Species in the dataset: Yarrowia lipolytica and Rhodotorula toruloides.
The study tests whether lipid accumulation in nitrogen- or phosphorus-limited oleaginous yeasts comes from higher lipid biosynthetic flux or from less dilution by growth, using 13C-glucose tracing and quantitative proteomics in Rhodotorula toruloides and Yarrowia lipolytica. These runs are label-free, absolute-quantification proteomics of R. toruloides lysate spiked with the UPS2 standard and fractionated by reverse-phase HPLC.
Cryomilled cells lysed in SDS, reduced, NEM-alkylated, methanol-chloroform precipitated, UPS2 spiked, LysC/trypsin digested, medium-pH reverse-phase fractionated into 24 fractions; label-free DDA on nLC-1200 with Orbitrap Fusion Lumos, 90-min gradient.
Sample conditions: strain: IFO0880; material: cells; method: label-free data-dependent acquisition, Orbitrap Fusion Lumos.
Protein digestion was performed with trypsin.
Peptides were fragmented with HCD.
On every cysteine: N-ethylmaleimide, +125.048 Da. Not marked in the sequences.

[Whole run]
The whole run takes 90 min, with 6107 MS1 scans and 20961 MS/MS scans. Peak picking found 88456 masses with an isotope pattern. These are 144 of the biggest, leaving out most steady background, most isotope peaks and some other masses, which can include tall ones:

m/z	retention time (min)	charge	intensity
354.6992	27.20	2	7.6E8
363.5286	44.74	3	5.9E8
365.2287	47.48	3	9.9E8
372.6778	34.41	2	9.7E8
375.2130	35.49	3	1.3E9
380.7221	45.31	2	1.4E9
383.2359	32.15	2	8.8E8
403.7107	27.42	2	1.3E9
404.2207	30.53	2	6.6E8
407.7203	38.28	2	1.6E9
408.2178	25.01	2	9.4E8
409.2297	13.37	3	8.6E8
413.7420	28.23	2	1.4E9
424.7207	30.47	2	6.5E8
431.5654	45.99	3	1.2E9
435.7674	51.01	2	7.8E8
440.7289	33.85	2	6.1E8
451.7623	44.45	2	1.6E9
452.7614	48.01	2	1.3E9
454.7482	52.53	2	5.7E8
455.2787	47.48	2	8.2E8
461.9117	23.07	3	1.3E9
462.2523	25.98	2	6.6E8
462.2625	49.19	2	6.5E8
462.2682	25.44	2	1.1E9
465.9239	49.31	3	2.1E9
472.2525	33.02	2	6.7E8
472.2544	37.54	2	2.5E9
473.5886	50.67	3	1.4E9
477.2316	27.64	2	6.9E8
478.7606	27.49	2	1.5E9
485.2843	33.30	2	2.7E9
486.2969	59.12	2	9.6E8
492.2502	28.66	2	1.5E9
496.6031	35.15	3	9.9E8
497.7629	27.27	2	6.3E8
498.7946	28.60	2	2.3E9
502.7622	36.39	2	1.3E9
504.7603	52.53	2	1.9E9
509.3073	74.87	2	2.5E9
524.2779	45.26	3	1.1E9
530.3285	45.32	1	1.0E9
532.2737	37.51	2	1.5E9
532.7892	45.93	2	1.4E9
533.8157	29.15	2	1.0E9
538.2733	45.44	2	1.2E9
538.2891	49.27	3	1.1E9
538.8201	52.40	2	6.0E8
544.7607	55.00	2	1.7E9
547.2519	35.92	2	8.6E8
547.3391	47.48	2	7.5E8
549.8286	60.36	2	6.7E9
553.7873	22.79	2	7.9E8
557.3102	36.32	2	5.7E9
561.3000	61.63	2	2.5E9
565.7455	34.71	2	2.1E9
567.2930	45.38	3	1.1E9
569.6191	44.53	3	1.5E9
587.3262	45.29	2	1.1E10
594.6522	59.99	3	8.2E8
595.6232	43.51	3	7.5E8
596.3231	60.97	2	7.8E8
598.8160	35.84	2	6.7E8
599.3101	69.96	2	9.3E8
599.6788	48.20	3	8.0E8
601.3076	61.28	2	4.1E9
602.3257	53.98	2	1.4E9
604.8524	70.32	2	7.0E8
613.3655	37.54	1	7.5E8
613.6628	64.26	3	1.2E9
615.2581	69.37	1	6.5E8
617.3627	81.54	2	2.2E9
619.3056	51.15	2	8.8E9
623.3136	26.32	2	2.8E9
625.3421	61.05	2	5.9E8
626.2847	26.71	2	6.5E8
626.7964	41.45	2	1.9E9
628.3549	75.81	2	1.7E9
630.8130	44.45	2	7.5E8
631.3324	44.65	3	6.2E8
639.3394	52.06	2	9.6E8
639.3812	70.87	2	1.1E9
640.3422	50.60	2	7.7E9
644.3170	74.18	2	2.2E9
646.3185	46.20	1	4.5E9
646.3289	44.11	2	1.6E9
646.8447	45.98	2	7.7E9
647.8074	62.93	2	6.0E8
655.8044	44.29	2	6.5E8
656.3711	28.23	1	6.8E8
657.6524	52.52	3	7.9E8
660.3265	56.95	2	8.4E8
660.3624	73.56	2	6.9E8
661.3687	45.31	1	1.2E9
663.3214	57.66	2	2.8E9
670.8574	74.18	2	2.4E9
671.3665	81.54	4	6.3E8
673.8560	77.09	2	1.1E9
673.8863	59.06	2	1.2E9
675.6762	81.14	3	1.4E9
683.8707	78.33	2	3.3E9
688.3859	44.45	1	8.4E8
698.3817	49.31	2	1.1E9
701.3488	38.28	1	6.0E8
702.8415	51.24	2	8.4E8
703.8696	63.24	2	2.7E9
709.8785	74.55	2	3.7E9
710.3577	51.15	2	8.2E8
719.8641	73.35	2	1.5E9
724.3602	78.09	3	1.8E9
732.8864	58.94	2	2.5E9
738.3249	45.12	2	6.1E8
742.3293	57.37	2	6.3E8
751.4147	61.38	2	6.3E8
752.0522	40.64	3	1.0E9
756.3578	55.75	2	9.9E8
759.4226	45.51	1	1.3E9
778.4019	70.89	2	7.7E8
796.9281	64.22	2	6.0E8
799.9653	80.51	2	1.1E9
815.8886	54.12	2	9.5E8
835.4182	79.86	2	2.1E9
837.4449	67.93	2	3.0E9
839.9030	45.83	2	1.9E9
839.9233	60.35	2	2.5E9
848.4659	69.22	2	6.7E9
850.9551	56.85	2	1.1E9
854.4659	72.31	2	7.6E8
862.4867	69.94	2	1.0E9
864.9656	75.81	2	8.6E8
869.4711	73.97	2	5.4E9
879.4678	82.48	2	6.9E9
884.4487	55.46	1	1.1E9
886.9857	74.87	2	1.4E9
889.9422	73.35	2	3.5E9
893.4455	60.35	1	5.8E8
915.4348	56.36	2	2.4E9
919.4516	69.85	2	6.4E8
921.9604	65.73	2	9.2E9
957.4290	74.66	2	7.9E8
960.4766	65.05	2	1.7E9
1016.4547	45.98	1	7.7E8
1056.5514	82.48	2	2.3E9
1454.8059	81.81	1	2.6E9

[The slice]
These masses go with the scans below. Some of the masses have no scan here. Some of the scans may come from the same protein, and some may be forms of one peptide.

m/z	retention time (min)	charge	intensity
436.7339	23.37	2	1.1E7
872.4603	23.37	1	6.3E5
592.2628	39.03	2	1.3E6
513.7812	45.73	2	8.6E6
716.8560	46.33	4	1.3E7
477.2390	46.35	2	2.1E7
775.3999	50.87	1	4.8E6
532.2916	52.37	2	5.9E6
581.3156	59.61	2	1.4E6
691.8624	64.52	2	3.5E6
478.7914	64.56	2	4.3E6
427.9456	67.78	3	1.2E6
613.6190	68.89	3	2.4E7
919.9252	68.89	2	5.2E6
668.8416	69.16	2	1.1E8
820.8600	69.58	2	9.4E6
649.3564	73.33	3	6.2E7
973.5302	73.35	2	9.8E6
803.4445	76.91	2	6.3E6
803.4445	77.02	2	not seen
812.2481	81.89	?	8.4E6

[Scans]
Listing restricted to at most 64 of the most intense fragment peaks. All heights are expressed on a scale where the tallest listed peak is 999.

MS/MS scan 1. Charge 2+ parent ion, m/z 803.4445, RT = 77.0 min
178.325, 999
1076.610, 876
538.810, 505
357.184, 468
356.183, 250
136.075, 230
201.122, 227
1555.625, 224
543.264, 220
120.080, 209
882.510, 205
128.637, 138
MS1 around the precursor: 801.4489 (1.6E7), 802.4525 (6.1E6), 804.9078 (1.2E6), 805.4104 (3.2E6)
Assignment: SLLDTPPPLAEPLSR [low, 60%]
Fragment annotation: 201.122 is b2, 538.810 is y10++, 882.510 is y8, 1076.610 is y10

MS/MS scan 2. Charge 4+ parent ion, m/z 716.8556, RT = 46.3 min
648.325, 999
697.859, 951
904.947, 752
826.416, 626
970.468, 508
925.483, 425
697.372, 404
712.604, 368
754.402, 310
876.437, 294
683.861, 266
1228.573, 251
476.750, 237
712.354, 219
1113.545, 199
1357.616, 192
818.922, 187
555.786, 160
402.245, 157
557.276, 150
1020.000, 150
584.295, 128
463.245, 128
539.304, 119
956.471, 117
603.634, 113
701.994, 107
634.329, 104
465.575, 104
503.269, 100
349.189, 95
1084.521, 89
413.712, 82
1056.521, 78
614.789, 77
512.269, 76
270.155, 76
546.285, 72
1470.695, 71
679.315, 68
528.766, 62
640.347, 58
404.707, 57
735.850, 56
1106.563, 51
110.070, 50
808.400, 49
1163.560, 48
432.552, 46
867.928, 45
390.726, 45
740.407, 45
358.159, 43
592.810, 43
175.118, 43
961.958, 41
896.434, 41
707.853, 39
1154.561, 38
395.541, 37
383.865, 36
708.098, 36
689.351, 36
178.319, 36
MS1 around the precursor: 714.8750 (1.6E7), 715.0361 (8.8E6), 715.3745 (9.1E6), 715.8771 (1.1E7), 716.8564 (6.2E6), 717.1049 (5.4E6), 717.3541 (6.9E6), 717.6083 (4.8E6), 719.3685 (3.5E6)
Assignment: RARPVAEGDASGQVLEDGMVEGTHGGLR [very high, 99%]
Fragment annotation: 110.070 is immonium H, 175.118 is y1, 270.155 is y5++, 349.189 is y7++, 358.159 is int. LED, 390.726 is b7++, 402.245 is y4, 404.707 is y8-H2O++, 413.712 is y8++, 432.552 is b13+++, 463.245 is y9++, 465.575 is b14+++, 476.750 is b9++, 503.269 is b15+++, 512.269 is b10++, 528.766 is y10++, 539.304 is y5, 546.285 is b16+++, 555.786 is b11++, 557.276 is y11++, 584.295 is b12++, 603.634 is b18+++, 614.789 is y12++, 640.347 is y6, 648.325 is b13++, 679.315 is y13++, 689.351 is b14-NH3++, 697.372 is y7, 697.859 is b14++, 712.354 is prec-H2O++++, 712.604 is prec-NH3++++, 735.850 is y14++, 754.402 is b15++, 808.400 is y8-H2O, 818.922 is b16++, 826.416 is y8, 867.928 is b17-NH3++, 876.437 is b17++, 896.434 is b18-NH3++, 904.947 is b18++, 925.483 is y9, 961.958 is b19-NH3++, 970.468 is b19++, 1020.000 is b20++, 1056.521 is y10, 1084.521 is b21++, 1113.545 is y11, 1154.561 is b23-H2O++, 1163.560 is b23++, 1228.573 is y12, 1357.616 is y13, 1470.695 is y14

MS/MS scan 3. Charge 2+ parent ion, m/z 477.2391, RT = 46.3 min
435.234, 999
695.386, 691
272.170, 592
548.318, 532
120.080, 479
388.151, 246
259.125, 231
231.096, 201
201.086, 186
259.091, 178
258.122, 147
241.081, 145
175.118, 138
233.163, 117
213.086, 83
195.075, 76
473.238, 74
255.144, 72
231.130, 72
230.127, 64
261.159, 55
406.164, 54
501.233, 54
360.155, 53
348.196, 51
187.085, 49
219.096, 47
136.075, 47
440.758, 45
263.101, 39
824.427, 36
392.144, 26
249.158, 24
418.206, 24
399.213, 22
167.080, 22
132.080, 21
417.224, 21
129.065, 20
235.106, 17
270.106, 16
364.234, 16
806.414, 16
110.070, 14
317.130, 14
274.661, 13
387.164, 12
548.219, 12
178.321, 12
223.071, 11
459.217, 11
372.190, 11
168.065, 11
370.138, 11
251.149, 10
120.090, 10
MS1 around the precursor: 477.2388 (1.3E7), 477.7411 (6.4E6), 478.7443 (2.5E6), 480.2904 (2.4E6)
Assignment: EEFLYPR [very high, 99%]
Fragment annotation: 120.080 is immonium F, 136.075 is immonium Y, 175.118 is y1, 231.096 is a2, 233.163 is int. FL-CO, 241.081 is b2-H2O, 255.144 is y2-NH3, 259.091 is b2, 261.159 is int. FL, 272.170 is y2, 274.661 is y4++, 348.196 is y5++, 388.151 is b3-H2O, 406.164 is b3, 417.224 is y3-H2O, 418.206 is y3-NH3, 435.234 is y3, 501.233 is b4-H2O, 548.318 is y4, 695.386 is y5, 806.414 is y6-H2O, 824.427 is y6

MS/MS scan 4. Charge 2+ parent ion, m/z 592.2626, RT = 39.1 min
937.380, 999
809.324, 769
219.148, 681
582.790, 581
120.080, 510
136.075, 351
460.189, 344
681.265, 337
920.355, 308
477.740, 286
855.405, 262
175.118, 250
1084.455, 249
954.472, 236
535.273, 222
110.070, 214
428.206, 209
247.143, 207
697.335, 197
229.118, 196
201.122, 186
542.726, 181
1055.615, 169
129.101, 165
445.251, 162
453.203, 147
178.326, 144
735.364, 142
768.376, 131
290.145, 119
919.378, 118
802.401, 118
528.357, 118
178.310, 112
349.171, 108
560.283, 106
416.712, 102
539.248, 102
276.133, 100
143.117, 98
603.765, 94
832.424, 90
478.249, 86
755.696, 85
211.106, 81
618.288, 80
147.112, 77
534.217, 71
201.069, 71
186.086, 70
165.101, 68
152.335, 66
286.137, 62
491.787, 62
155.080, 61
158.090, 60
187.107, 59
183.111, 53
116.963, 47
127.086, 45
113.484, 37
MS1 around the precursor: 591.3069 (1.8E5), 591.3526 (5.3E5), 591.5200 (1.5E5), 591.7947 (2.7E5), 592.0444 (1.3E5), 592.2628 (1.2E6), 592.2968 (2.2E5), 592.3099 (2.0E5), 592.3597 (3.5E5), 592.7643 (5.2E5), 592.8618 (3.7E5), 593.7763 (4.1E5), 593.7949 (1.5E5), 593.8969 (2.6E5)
Assignment: VFQQCYDR [very high, 99%]
Fragment annotation: 120.080 is immonium F, 136.075 is immonium Y, 158.090 is y1-NH3, 175.118 is y1, 219.148 is a2, 247.143 is b2, 276.133 is int. FQ, 290.145 is y2, 453.203 is y3, 460.189 is y6-H2O++, 534.217 is y7-NH3++, 542.726 is y7++, 681.265 is y4, 809.324 is y5, 919.378 is y6-H2O, 920.355 is y6-NH3, 937.380 is y6, 1084.455 is y7

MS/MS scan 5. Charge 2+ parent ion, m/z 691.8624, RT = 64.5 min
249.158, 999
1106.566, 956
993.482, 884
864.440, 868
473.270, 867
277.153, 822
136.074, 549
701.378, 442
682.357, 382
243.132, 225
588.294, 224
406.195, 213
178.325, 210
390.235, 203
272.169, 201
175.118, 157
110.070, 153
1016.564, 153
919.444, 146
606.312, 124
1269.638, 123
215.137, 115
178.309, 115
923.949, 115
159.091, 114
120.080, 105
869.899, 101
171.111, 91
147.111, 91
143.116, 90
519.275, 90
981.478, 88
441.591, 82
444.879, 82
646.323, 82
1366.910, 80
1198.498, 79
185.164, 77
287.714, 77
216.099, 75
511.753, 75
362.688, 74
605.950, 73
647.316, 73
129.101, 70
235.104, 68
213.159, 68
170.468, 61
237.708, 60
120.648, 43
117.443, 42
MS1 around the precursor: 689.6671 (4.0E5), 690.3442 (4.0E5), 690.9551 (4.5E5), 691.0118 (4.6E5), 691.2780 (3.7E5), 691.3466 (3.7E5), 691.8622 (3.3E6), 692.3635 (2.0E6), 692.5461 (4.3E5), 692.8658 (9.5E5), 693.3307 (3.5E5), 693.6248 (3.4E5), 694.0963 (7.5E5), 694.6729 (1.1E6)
Assignment: LYLEYIDPQTK [very high, 99%]
Fragment annotation: 129.101 is y1-H2O, 136.074 is immonium Y, 147.111 is y1, 215.137 is int. LE-CO, 243.132 is int. LE, 249.158 is a2, 277.153 is b2, 390.235 is b3, 406.195 is int. YLE, 473.270 is y4, 519.275 is b4, 588.294 is y5, 701.378 is y6, 864.440 is y7, 993.482 is y8, 1106.566 is y9, 1269.638 is y10

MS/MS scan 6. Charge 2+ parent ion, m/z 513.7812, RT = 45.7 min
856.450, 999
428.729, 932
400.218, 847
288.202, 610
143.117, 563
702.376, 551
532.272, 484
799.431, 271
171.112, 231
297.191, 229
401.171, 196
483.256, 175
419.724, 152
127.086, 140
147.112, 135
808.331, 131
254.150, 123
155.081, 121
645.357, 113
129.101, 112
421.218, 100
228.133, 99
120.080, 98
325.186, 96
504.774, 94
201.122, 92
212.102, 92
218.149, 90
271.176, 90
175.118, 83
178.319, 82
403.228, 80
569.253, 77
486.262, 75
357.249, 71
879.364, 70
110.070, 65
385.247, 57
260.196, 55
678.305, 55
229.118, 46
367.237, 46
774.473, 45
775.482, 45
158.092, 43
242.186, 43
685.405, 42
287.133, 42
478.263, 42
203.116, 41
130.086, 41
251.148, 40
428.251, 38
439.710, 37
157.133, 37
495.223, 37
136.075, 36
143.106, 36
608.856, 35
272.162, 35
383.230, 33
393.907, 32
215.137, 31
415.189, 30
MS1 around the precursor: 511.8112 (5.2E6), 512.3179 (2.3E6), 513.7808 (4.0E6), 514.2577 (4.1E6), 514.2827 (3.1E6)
Assignment: AVGPGIEDLR [very high, 99%]
Fragment annotation: 127.086 is int. GP-CO, 143.117 is a2, 155.081 is int. GP, 158.092 is y1-NH3, 171.112 is b2, 175.118 is y1, 201.122 is int. DL-CO, 212.102 is int. GPG, 228.133 is b3, 229.118 is int. DL, 254.150 is int. VGP, 271.176 is y2-NH3, 288.202 is y2, 297.191 is a4, 325.186 is b4, 400.218 is y7++, 403.228 is y3, 419.724 is y8-H2O++, 428.729 is y8++, 478.263 is y9++, 504.774 is prec-H2O++, 532.272 is y4, 645.357 is y5, 702.376 is y6, 799.431 is y7, 856.450 is y8

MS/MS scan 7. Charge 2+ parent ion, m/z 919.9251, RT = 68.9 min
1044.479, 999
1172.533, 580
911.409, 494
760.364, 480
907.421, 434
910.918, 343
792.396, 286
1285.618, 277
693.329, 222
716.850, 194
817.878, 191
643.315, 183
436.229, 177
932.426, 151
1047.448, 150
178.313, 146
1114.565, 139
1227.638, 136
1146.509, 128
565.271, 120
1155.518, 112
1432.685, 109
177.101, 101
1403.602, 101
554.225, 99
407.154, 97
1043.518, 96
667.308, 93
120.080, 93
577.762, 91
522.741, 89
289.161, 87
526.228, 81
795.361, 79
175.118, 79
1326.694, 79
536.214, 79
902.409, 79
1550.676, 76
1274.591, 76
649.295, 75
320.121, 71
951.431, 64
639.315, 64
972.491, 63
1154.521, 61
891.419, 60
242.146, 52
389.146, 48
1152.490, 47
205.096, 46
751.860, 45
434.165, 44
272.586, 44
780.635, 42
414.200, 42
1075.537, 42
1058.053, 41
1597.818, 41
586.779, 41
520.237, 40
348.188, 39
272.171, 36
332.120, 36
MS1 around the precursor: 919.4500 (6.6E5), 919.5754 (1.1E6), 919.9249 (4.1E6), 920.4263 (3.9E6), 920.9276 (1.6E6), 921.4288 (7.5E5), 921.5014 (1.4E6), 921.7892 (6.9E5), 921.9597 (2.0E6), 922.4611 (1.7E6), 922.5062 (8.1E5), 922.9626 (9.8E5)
Assignment: GFDSFLQHDVQEFNR [very high, 99%]
Fragment annotation: 120.080 is immonium F, 175.118 is y1, 177.101 is a2, 205.096 is b2, 242.146 is int. LQ, 289.161 is y2, 320.121 is b3, 348.188 is int. SFL, 389.146 is b4-H2O, 407.154 is b4, 436.229 is y3, 522.741 is y8++, 526.228 is a5, 536.214 is b5-H2O, 554.225 is b5, 565.271 is y4, 577.762 is y9-H2O++, 586.779 is y9++, 643.315 is y10++, 649.295 is b6-H2O, 667.308 is b6, 693.329 is y5, 716.850 is y11++, 751.860 is y12-NH3++, 760.364 is y12++, 792.396 is y6, 795.361 is b7, 817.878 is y13++, 891.419 is y14++, 907.421 is y7, 910.918 is prec-H2O++, 911.409 is prec-NH3++, 932.426 is b8, 1044.479 is y8, 1047.448 is b9, 1146.509 is b10, 1154.521 is y9-H2O, 1155.518 is y9-NH3, 1172.533 is y9, 1274.591 is b11, 1285.618 is y10, 1403.602 is b12, 1432.685 is y11, 1550.676 is b13

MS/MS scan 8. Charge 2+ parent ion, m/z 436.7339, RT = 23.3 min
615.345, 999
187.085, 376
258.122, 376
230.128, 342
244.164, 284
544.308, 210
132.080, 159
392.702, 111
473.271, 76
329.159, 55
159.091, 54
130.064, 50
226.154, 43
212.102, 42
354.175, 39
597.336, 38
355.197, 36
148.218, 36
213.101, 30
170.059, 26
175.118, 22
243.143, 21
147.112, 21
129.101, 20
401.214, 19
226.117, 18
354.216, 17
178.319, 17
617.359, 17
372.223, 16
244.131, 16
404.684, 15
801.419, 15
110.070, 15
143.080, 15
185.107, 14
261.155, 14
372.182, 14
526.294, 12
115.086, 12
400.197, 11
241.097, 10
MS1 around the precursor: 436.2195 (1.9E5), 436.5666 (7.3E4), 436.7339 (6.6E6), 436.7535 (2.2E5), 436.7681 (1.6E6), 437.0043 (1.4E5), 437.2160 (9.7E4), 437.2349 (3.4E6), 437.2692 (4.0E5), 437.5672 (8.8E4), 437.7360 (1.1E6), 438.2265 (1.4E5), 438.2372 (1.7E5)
Assignment: AWAATQPK [high, 90%]
Fragment annotation: 115.086 is int. AA-CO, 129.101 is y1-H2O, 143.080 is int. AA, 147.112 is y1, 159.091 is immonium W, 226.117 is int. QP, 226.154 is y2-H2O, 230.128 is a2, 244.164 is y2, 258.122 is b2, 329.159 is b3, 355.197 is y3-NH3, 372.223 is y3, 392.702 is y7-NH3++, 400.197 is b4, 401.214 is y7++, 473.271 is y4, 526.294 is y5-H2O, 544.308 is y5, 597.336 is y6-H2O, 615.345 is y6, 801.419 is y7

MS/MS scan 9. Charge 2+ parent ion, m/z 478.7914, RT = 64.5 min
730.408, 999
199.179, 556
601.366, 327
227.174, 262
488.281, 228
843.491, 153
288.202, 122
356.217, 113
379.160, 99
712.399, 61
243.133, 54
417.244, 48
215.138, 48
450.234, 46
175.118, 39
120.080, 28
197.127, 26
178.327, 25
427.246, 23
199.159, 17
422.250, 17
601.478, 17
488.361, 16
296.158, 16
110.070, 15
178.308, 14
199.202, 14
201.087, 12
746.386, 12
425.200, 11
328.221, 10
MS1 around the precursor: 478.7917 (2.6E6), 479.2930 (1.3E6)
Assignment: LLEIAELR [very high, 99%]
Fragment annotation: 175.118 is y1, 199.179 is a2, 201.087 is int. AE, 215.138 is int. LE-CO, 227.174 is b2, 243.133 is int. LE, 288.202 is y2, 328.221 is a3, 356.217 is b3, 417.244 is y3, 422.250 is y7++, 488.281 is y4, 601.366 is y5, 712.399 is y6-H2O, 730.408 is y6, 843.491 is y7

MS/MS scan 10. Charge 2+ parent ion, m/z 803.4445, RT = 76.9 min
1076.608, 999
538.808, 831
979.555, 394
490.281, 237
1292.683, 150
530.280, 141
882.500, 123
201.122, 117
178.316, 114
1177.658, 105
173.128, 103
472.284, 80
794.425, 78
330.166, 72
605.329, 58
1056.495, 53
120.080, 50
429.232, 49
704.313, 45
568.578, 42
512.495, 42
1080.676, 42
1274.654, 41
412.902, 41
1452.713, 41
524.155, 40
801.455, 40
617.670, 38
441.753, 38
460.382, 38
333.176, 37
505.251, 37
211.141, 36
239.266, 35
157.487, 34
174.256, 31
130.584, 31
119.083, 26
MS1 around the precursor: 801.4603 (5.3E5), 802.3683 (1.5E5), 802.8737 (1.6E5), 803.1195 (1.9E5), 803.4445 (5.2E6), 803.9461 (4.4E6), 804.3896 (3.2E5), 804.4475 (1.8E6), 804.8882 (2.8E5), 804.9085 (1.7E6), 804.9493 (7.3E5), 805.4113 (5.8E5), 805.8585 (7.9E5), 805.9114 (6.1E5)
Assignment: SLLDTPPPLAEPLSR [very high, 99%]
Fragment annotation: 173.128 is a2, 201.122 is b2, 330.166 is int. LDT, 429.232 is b4, 441.753 is y8++, 472.284 is y4, 490.281 is y9++, 530.280 is b5, 538.808 is y10++, 605.329 is int. PPPLAE, 882.500 is y8, 979.555 is y9, 1076.608 is y10, 1177.658 is y11, 1274.654 is y12-H2O, 1292.683 is y12

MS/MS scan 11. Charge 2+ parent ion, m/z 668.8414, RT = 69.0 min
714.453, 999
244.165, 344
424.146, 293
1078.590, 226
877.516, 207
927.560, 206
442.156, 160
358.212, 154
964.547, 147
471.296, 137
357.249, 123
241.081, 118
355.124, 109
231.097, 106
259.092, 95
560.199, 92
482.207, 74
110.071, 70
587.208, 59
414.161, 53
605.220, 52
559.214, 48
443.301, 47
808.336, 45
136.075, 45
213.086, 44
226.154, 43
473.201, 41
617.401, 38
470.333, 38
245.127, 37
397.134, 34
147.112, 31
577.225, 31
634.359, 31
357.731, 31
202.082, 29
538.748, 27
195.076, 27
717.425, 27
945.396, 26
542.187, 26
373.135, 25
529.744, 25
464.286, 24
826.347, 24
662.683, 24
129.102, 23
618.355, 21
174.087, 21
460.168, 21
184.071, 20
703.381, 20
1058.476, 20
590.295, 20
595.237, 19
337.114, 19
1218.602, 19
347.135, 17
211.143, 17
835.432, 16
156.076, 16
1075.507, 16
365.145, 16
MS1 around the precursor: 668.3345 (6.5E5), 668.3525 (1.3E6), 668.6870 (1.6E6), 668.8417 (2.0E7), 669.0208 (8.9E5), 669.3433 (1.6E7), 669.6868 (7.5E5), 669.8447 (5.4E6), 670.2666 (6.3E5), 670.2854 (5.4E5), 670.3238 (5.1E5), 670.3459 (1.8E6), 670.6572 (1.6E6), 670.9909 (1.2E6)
Assignment: EENSYPFLLPK [very high, 99%]
Fragment annotation: 129.102 is y1-H2O, 136.075 is immonium Y, 147.112 is y1, 174.087 is int. NS-CO, 184.071 is int. NS-H2O, 202.082 is int. NS, 211.143 is int. LP, 226.154 is y2-H2O, 231.097 is a2, 241.081 is b2-H2O, 244.165 is y2, 245.127 is int. PF, 259.092 is b2, 347.135 is int. NSY-H2O, 355.124 is b3-H2O, 357.249 is y3, 357.731 is y6++, 358.212 is int. PFL, 365.145 is int. NSY, 373.135 is b3, 442.156 is b4-H2O, 460.168 is b4, 470.333 is y4, 471.296 is int. PFLL, 605.220 is b5-H2O, 617.401 is y5, 714.453 is y6, 877.516 is y7, 964.547 is y8, 1075.507 is b9-H2O, 1078.590 is y9

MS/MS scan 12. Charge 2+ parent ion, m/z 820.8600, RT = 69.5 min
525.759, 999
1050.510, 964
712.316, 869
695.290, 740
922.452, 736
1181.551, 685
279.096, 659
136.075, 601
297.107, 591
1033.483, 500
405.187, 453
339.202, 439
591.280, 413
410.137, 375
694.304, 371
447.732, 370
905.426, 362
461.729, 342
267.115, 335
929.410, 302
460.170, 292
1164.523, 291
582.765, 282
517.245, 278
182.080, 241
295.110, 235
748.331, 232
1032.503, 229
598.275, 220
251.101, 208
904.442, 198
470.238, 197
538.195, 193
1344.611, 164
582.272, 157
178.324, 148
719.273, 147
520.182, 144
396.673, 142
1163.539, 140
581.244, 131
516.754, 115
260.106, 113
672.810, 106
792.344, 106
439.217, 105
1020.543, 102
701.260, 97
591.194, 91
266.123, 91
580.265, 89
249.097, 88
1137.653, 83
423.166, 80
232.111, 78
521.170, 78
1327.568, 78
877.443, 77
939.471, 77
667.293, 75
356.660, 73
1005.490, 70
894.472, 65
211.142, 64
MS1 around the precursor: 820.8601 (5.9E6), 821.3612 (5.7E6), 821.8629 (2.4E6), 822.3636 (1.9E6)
Assignment: QHGFQNPLQMYDY [very high, 99%]
Fragment annotation: 136.075 is immonium Y, 182.080 is y1, 211.142 is int. PL, 232.111 is int. QM-CO, 249.097 is b2-NH3, 260.106 is int. QM, 266.123 is b2, 267.115 is int. MY-CO, 279.096 is y2-H2O, 295.110 is int. MY, 297.107 is y2, 339.202 is int. PLQ, 356.660 is b6++, 396.673 is b7-NH3++, 405.187 is b7++, 410.137 is int. MYD, 423.166 is int. QMY, 460.170 is y3, 461.729 is b8++, 516.754 is b9-H2O++, 517.245 is b9-NH3++, 525.759 is b9++, 538.195 is int. QMYD, 580.265 is b5-H2O, 581.244 is b5-NH3, 582.272 is b10-H2O++, 582.765 is b10-NH3++, 591.280 is b10++, 598.275 is b5, 672.810 is b11++, 694.304 is b6-H2O, 695.290 is b6-NH3, 701.260 is y5-H2O, 712.316 is b6, 719.273 is y5, 748.331 is int. PLQMYD, 792.344 is b7-NH3, 904.442 is b8-H2O, 905.426 is b8-NH3, 922.452 is b8, 929.410 is y7, 1032.503 is b9-H2O, 1033.483 is b9-NH3, 1050.510 is b9, 1163.539 is b10-H2O, 1164.523 is b10-NH3, 1181.551 is b10, 1344.611 is b11

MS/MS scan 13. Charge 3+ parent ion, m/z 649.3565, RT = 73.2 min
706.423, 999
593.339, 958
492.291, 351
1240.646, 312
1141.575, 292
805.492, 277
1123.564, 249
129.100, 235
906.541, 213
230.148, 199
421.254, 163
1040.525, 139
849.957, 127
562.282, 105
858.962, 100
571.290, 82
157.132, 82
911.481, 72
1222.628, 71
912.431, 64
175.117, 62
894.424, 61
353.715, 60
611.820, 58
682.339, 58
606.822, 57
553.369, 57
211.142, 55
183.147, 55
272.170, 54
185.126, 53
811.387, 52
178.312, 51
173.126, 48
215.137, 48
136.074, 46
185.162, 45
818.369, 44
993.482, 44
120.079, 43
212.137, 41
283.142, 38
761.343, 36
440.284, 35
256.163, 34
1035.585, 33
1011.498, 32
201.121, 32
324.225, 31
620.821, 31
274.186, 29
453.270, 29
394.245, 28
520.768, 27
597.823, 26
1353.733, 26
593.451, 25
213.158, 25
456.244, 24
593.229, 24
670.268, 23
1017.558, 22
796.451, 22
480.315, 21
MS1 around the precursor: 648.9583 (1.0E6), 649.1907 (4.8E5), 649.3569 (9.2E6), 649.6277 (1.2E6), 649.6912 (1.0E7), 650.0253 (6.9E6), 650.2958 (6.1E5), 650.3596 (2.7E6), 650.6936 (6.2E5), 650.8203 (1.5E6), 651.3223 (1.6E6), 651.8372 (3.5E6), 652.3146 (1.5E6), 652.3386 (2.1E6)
Assignment: TKPIIENDETVITAFVR [very high, 98%]
Fragment annotation: 120.079 is immonium F, 173.126 is int. TV-CO, 175.117 is y1, 183.147 is int. PI-CO, 185.162 is int. VI-CO, 201.121 is int. TV, 211.142 is int. PI, 212.137 is b2-H2O, 213.158 is int. VI, 215.137 is int. IT, 230.148 is b2, 274.186 is y2, 324.225 is int. PII, 353.715 is y6++, 394.245 is y7-H2O++, 421.254 is y3, 440.284 is b4, 453.270 is int. PIIE, 456.244 is b8++, 492.291 is y4, 520.768 is b9++, 553.369 is b5, 562.282 is b10-H2O++, 571.290 is b10++, 593.339 is y5, 611.820 is b11-H2O++, 620.821 is b11++, 682.339 is int. PIIEND, 706.423 is y6, 796.451 is b7, 805.492 is y7, 849.957 is y15-H2O++, 858.962 is y15++, 906.541 is y8, 911.481 is b8, 1017.558 is y9-H2O, 1035.585 is y9, 1040.525 is b9, 1123.564 is b10-H2O, 1141.575 is b10, 1222.628 is b11-H2O, 1240.646 is b11, 1353.733 is b12

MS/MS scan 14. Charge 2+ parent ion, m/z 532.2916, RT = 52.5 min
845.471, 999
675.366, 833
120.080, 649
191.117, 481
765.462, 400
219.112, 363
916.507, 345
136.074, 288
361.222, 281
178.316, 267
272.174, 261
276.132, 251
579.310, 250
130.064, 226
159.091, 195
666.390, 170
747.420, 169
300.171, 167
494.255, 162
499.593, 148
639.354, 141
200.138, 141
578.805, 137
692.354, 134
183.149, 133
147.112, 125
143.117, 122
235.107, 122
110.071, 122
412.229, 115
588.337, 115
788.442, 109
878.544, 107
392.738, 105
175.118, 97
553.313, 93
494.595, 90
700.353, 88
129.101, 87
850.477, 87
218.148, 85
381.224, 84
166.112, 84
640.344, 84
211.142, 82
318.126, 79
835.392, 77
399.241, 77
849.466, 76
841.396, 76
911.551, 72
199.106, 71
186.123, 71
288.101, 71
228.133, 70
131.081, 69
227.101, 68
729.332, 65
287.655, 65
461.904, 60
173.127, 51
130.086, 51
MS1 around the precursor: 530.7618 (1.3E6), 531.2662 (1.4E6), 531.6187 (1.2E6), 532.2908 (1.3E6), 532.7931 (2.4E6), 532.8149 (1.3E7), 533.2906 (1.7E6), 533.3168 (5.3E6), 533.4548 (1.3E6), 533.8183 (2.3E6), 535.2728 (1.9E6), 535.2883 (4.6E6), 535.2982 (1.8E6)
Assignment: FAGISLEQAK [very high, 99%]
Fragment annotation: 120.080 is immonium F, 129.101 is y1-H2O, 130.086 is y1-NH3, 147.112 is y1, 191.117 is a2, 200.138 is y2-H2O, 218.148 is y2, 219.112 is b2, 276.132 is b3, 588.337 is y5, 675.366 is y6, 700.353 is b7-H2O, 788.442 is y7, 845.471 is y8, 916.507 is y9
Looks chimeric with: WLVITAPHK, 2+, precursor 532.81. Ions: 300.171 is b2, 381.224 is y3, 666.390 is y6, 765.462 is y7, 878.544 is y8

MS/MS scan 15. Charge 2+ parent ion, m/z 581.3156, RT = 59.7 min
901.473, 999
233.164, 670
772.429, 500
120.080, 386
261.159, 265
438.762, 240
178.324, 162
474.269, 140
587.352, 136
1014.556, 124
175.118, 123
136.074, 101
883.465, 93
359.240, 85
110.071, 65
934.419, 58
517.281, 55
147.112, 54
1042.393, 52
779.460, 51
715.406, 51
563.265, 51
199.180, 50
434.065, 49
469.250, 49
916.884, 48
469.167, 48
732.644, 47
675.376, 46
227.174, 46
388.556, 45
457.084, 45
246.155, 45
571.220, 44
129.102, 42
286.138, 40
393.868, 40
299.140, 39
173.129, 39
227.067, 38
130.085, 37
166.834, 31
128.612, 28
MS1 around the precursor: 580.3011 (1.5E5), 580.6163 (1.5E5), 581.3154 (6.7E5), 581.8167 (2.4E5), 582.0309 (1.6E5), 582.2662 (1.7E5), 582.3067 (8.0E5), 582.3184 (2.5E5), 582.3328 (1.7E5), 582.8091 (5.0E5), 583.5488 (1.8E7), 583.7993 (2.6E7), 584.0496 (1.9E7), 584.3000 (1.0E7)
Assignment: FLEGQLDIAR [very high, 99%]
Fragment annotation: 120.080 is immonium F, 175.118 is y1, 233.164 is a2, 246.155 is y2, 261.159 is b2, 359.240 is y3, 474.269 is y4, 587.352 is y5, 715.406 is y6, 772.429 is y7, 883.465 is y8-H2O, 901.473 is y8, 1014.556 is y9

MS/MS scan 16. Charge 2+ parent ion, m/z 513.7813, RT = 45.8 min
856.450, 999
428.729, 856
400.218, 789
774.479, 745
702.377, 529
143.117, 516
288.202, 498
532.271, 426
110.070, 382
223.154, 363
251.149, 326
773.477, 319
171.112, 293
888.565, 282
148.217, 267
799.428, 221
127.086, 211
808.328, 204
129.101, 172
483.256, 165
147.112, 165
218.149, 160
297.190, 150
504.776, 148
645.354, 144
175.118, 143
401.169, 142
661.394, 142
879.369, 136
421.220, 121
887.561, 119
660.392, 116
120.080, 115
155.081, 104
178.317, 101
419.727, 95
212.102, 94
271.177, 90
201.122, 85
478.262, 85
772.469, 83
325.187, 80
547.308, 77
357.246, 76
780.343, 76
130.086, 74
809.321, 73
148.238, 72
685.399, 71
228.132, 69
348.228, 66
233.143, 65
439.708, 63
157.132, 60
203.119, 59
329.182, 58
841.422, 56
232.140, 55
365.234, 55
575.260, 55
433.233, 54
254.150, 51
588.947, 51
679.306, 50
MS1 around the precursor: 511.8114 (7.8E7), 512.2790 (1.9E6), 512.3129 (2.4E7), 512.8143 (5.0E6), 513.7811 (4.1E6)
Same precursor as scan 6 and at about the same time. The peaks in common include that scan's y4, y5, y6, y7, y7++, y8, y8++ and y9++.
Assignment: AVGPGIEDLR [very high, 99%]
Fragment annotation: 127.086 is int. GP-CO, 143.117 is a2, 155.081 is int. GP, 171.112 is b2, 175.118 is y1, 212.102 is int. GPG, 228.132 is b3, 254.150 is int. VGP, 271.177 is y2-NH3, 288.202 is y2, 297.190 is a4, 325.187 is b4, 400.218 is y7++, 419.727 is y8-H2O++, 428.729 is y8++, 478.262 is y9++, 504.776 is prec-H2O++, 532.271 is y4, 645.354 is y5, 702.377 is y6, 799.428 is y7, 856.450 is y8

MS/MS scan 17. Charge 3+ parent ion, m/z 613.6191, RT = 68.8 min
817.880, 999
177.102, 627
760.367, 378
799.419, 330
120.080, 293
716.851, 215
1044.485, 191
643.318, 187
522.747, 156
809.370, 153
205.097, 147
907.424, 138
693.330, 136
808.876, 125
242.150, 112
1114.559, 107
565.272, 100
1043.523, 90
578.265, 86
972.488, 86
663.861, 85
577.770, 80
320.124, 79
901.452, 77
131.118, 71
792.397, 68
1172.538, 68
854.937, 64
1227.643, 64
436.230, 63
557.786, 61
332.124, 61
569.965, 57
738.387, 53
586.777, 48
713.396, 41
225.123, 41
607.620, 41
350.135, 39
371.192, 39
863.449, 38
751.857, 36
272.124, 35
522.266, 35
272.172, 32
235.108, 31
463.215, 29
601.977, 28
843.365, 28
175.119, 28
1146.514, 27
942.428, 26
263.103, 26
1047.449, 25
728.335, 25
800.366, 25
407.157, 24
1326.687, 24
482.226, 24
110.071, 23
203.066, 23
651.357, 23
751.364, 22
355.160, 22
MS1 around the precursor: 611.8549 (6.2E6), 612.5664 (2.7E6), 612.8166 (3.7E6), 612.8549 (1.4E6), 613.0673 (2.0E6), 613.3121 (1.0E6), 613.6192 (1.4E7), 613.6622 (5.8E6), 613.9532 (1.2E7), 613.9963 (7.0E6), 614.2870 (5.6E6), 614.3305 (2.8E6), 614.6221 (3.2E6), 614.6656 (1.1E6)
Same neutral mass as scan 7, at another charge and at about the same time. The peaks in common include scan 7's y8, y8++, y9, y9++, y10++, y11++, y12++ and y13++.
Assignment: GFDSFLQHDVQEFNR [very high, 99%]
Fragment annotation: 110.071 is immonium H, 120.080 is immonium F, 175.119 is y1, 177.102 is a2, 203.066 is int. DS, 205.097 is b2, 235.108 is int. SF, 263.103 is int. FD, 320.124 is b3, 332.124 is int. FDS-H2O, 350.135 is int. FDS, 407.157 is b4, 436.230 is y3, 463.215 is int. DSFL, 522.747 is y8++, 565.272 is y4, 577.770 is y9-H2O++, 578.265 is y9-NH3++, 586.777 is y9++, 607.620 is prec-H2O+++, 643.318 is y10++, 693.330 is y5, 716.851 is y11++, 751.364 is y12-H2O++, 751.857 is y12-NH3++, 760.367 is y12++, 792.397 is y6, 808.876 is y13-H2O++, 809.370 is y13-NH3++, 817.880 is y13++, 907.424 is y7, 1044.485 is y8, 1047.449 is b9, 1146.514 is b10, 1172.538 is y9
Looks chimeric with: LQGDVVLAAAYSHELPR, 3+, precursor 613.66. Ions: 242.150 is b2, 272.172 is y2, 651.357 is y5, 738.387 is y6, 901.452 is y7, 972.488 is y8, 1043.523 is y9, 1114.559 is y10, 1227.643 is y11

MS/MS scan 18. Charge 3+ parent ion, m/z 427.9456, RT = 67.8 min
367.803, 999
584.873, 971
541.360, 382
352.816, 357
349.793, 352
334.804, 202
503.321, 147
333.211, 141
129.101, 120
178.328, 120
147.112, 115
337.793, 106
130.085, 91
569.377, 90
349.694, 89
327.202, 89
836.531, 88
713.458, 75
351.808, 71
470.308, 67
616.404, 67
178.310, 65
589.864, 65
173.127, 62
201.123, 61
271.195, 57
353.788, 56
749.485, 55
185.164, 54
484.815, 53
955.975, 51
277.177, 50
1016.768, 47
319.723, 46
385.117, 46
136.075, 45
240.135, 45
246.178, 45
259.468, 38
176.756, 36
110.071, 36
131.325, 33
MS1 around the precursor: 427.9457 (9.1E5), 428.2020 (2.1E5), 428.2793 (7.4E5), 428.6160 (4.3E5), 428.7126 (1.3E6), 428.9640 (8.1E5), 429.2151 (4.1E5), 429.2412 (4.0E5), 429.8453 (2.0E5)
Assignment: LSLRVPLAVSVK [very high, 99%]
Fragment annotation: 129.101 is y1-H2O, 130.085 is y1-NH3, 147.112 is y1, 173.127 is a2, 201.123 is b2, 246.178 is y2, 333.211 is y3, 470.308 is b4, 484.815 is y9++, 503.321 is y5, 541.360 is y10++, 569.377 is b5, 584.873 is y11++, 616.404 is y6, 713.458 is y7

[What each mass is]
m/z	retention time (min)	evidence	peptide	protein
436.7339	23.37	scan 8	AWAATQPK	-
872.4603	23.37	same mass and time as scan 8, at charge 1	AWAATQPK	-
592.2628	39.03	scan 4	VFQQCYDR	Histone-lysine N-methyltransferase, H3 lysine-79 specific (A0A0K3CBZ1)
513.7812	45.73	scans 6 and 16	AVGPGIEDLR	Histone-lysine N-methyltransferase, H3 lysine-79 specific (A0A0K3CBZ1)
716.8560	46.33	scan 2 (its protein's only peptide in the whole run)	RARPVAEGDASGQVLEDGMVEGTHGGLR	Uncharacterized protein (A0A0K3CR62) (rests on one peptide)
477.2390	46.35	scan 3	EEFLYPR	Mitochondrial Rho GTPase 1 (A0A511KNR1)
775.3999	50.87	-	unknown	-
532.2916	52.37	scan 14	FAGISLEQAK	Mitochondrial Rho GTPase 1 (A0A511KNR1)
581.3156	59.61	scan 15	FLEGQLDIAR	RHTO0S04e01178g1_1 (A0A061APL8)
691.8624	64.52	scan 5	LYLEYIDPQTK	ubiquitinyl hydrolase 1 (A0A2T0A6B4)
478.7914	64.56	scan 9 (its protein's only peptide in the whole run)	LLEIAELR	Gfd2/YDR514C-like C-terminal domain-containing protein (A0A2T0ACV0) (rests on one peptide)
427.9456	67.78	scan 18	LSLRVPLAVSVK	Mitochondrial Rho GTPase 1 (A0A511KNR1)
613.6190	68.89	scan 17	GFDSFLQHDVQEFNR	ubiquitinyl hydrolase 1 (A0A2T0A6B4)
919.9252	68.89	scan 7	GFDSFLQHDVQEFNR	ubiquitinyl hydrolase 1 (A0A2T0A6B4)
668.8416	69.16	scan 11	EENSYPFLLPK	ubiquitinyl hydrolase 1 (A0A2T0A6B4)
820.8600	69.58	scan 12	QHGFQNPLQMYDY	ubiquitinyl hydrolase 1 (A0A2T0A6B4)
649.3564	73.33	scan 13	TKPIIENDETVITAFVR	ubiquitinyl hydrolase 1 (A0A2T0A6B4)
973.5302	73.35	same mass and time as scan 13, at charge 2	TKPIIENDETVITAFVR	ubiquitinyl hydrolase 1 (A0A2T0A6B4)
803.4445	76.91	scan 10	SLLDTPPPLAEPLSR	RHTO0S04e01178g1_1 (A0A061APL8)
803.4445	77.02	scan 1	SLLDTPPPLAEPLSR (uncertain)	RHTO0S04e01178g1_1 (A0A061APL8), if the peptide is right
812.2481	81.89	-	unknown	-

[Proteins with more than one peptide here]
- Scans 3, 14 and 18: 3 peptides of Mitochondrial Rho GTPase 1 (Rt10032_c13g5181, A0A511KNR1). These scans cover residues 293-299, 655-666 and 1242-1251 of its 1266 residues.
- Scans 4, 6 and 16: 2 peptides of Histone-lysine N-methyltransferase, H3 lysine-79 specific (FGENESH: predicted gene_6.47, A0A0K3CBZ1). These scans cover residues 478-495 of its 732 residues.
- Scans 5, 7, 11, 12, 13 and 17: 5 peptides of ubiquitinyl hydrolase 1 (AAT19DRAFT_15125, A0A2T0A6B4). These scans cover residues 203-219, 316-330, 724-734, 847-859 and 977-987 of its 1166 residues.
- Scans 10 and 15: 2 peptides of RHTO0S04e01178g1_1 (RHTO0S_04e01178g, A0A061APL8). These scans cover residues 126-135 and 241-255 of its 394 residues. Scan 1 may belong here too.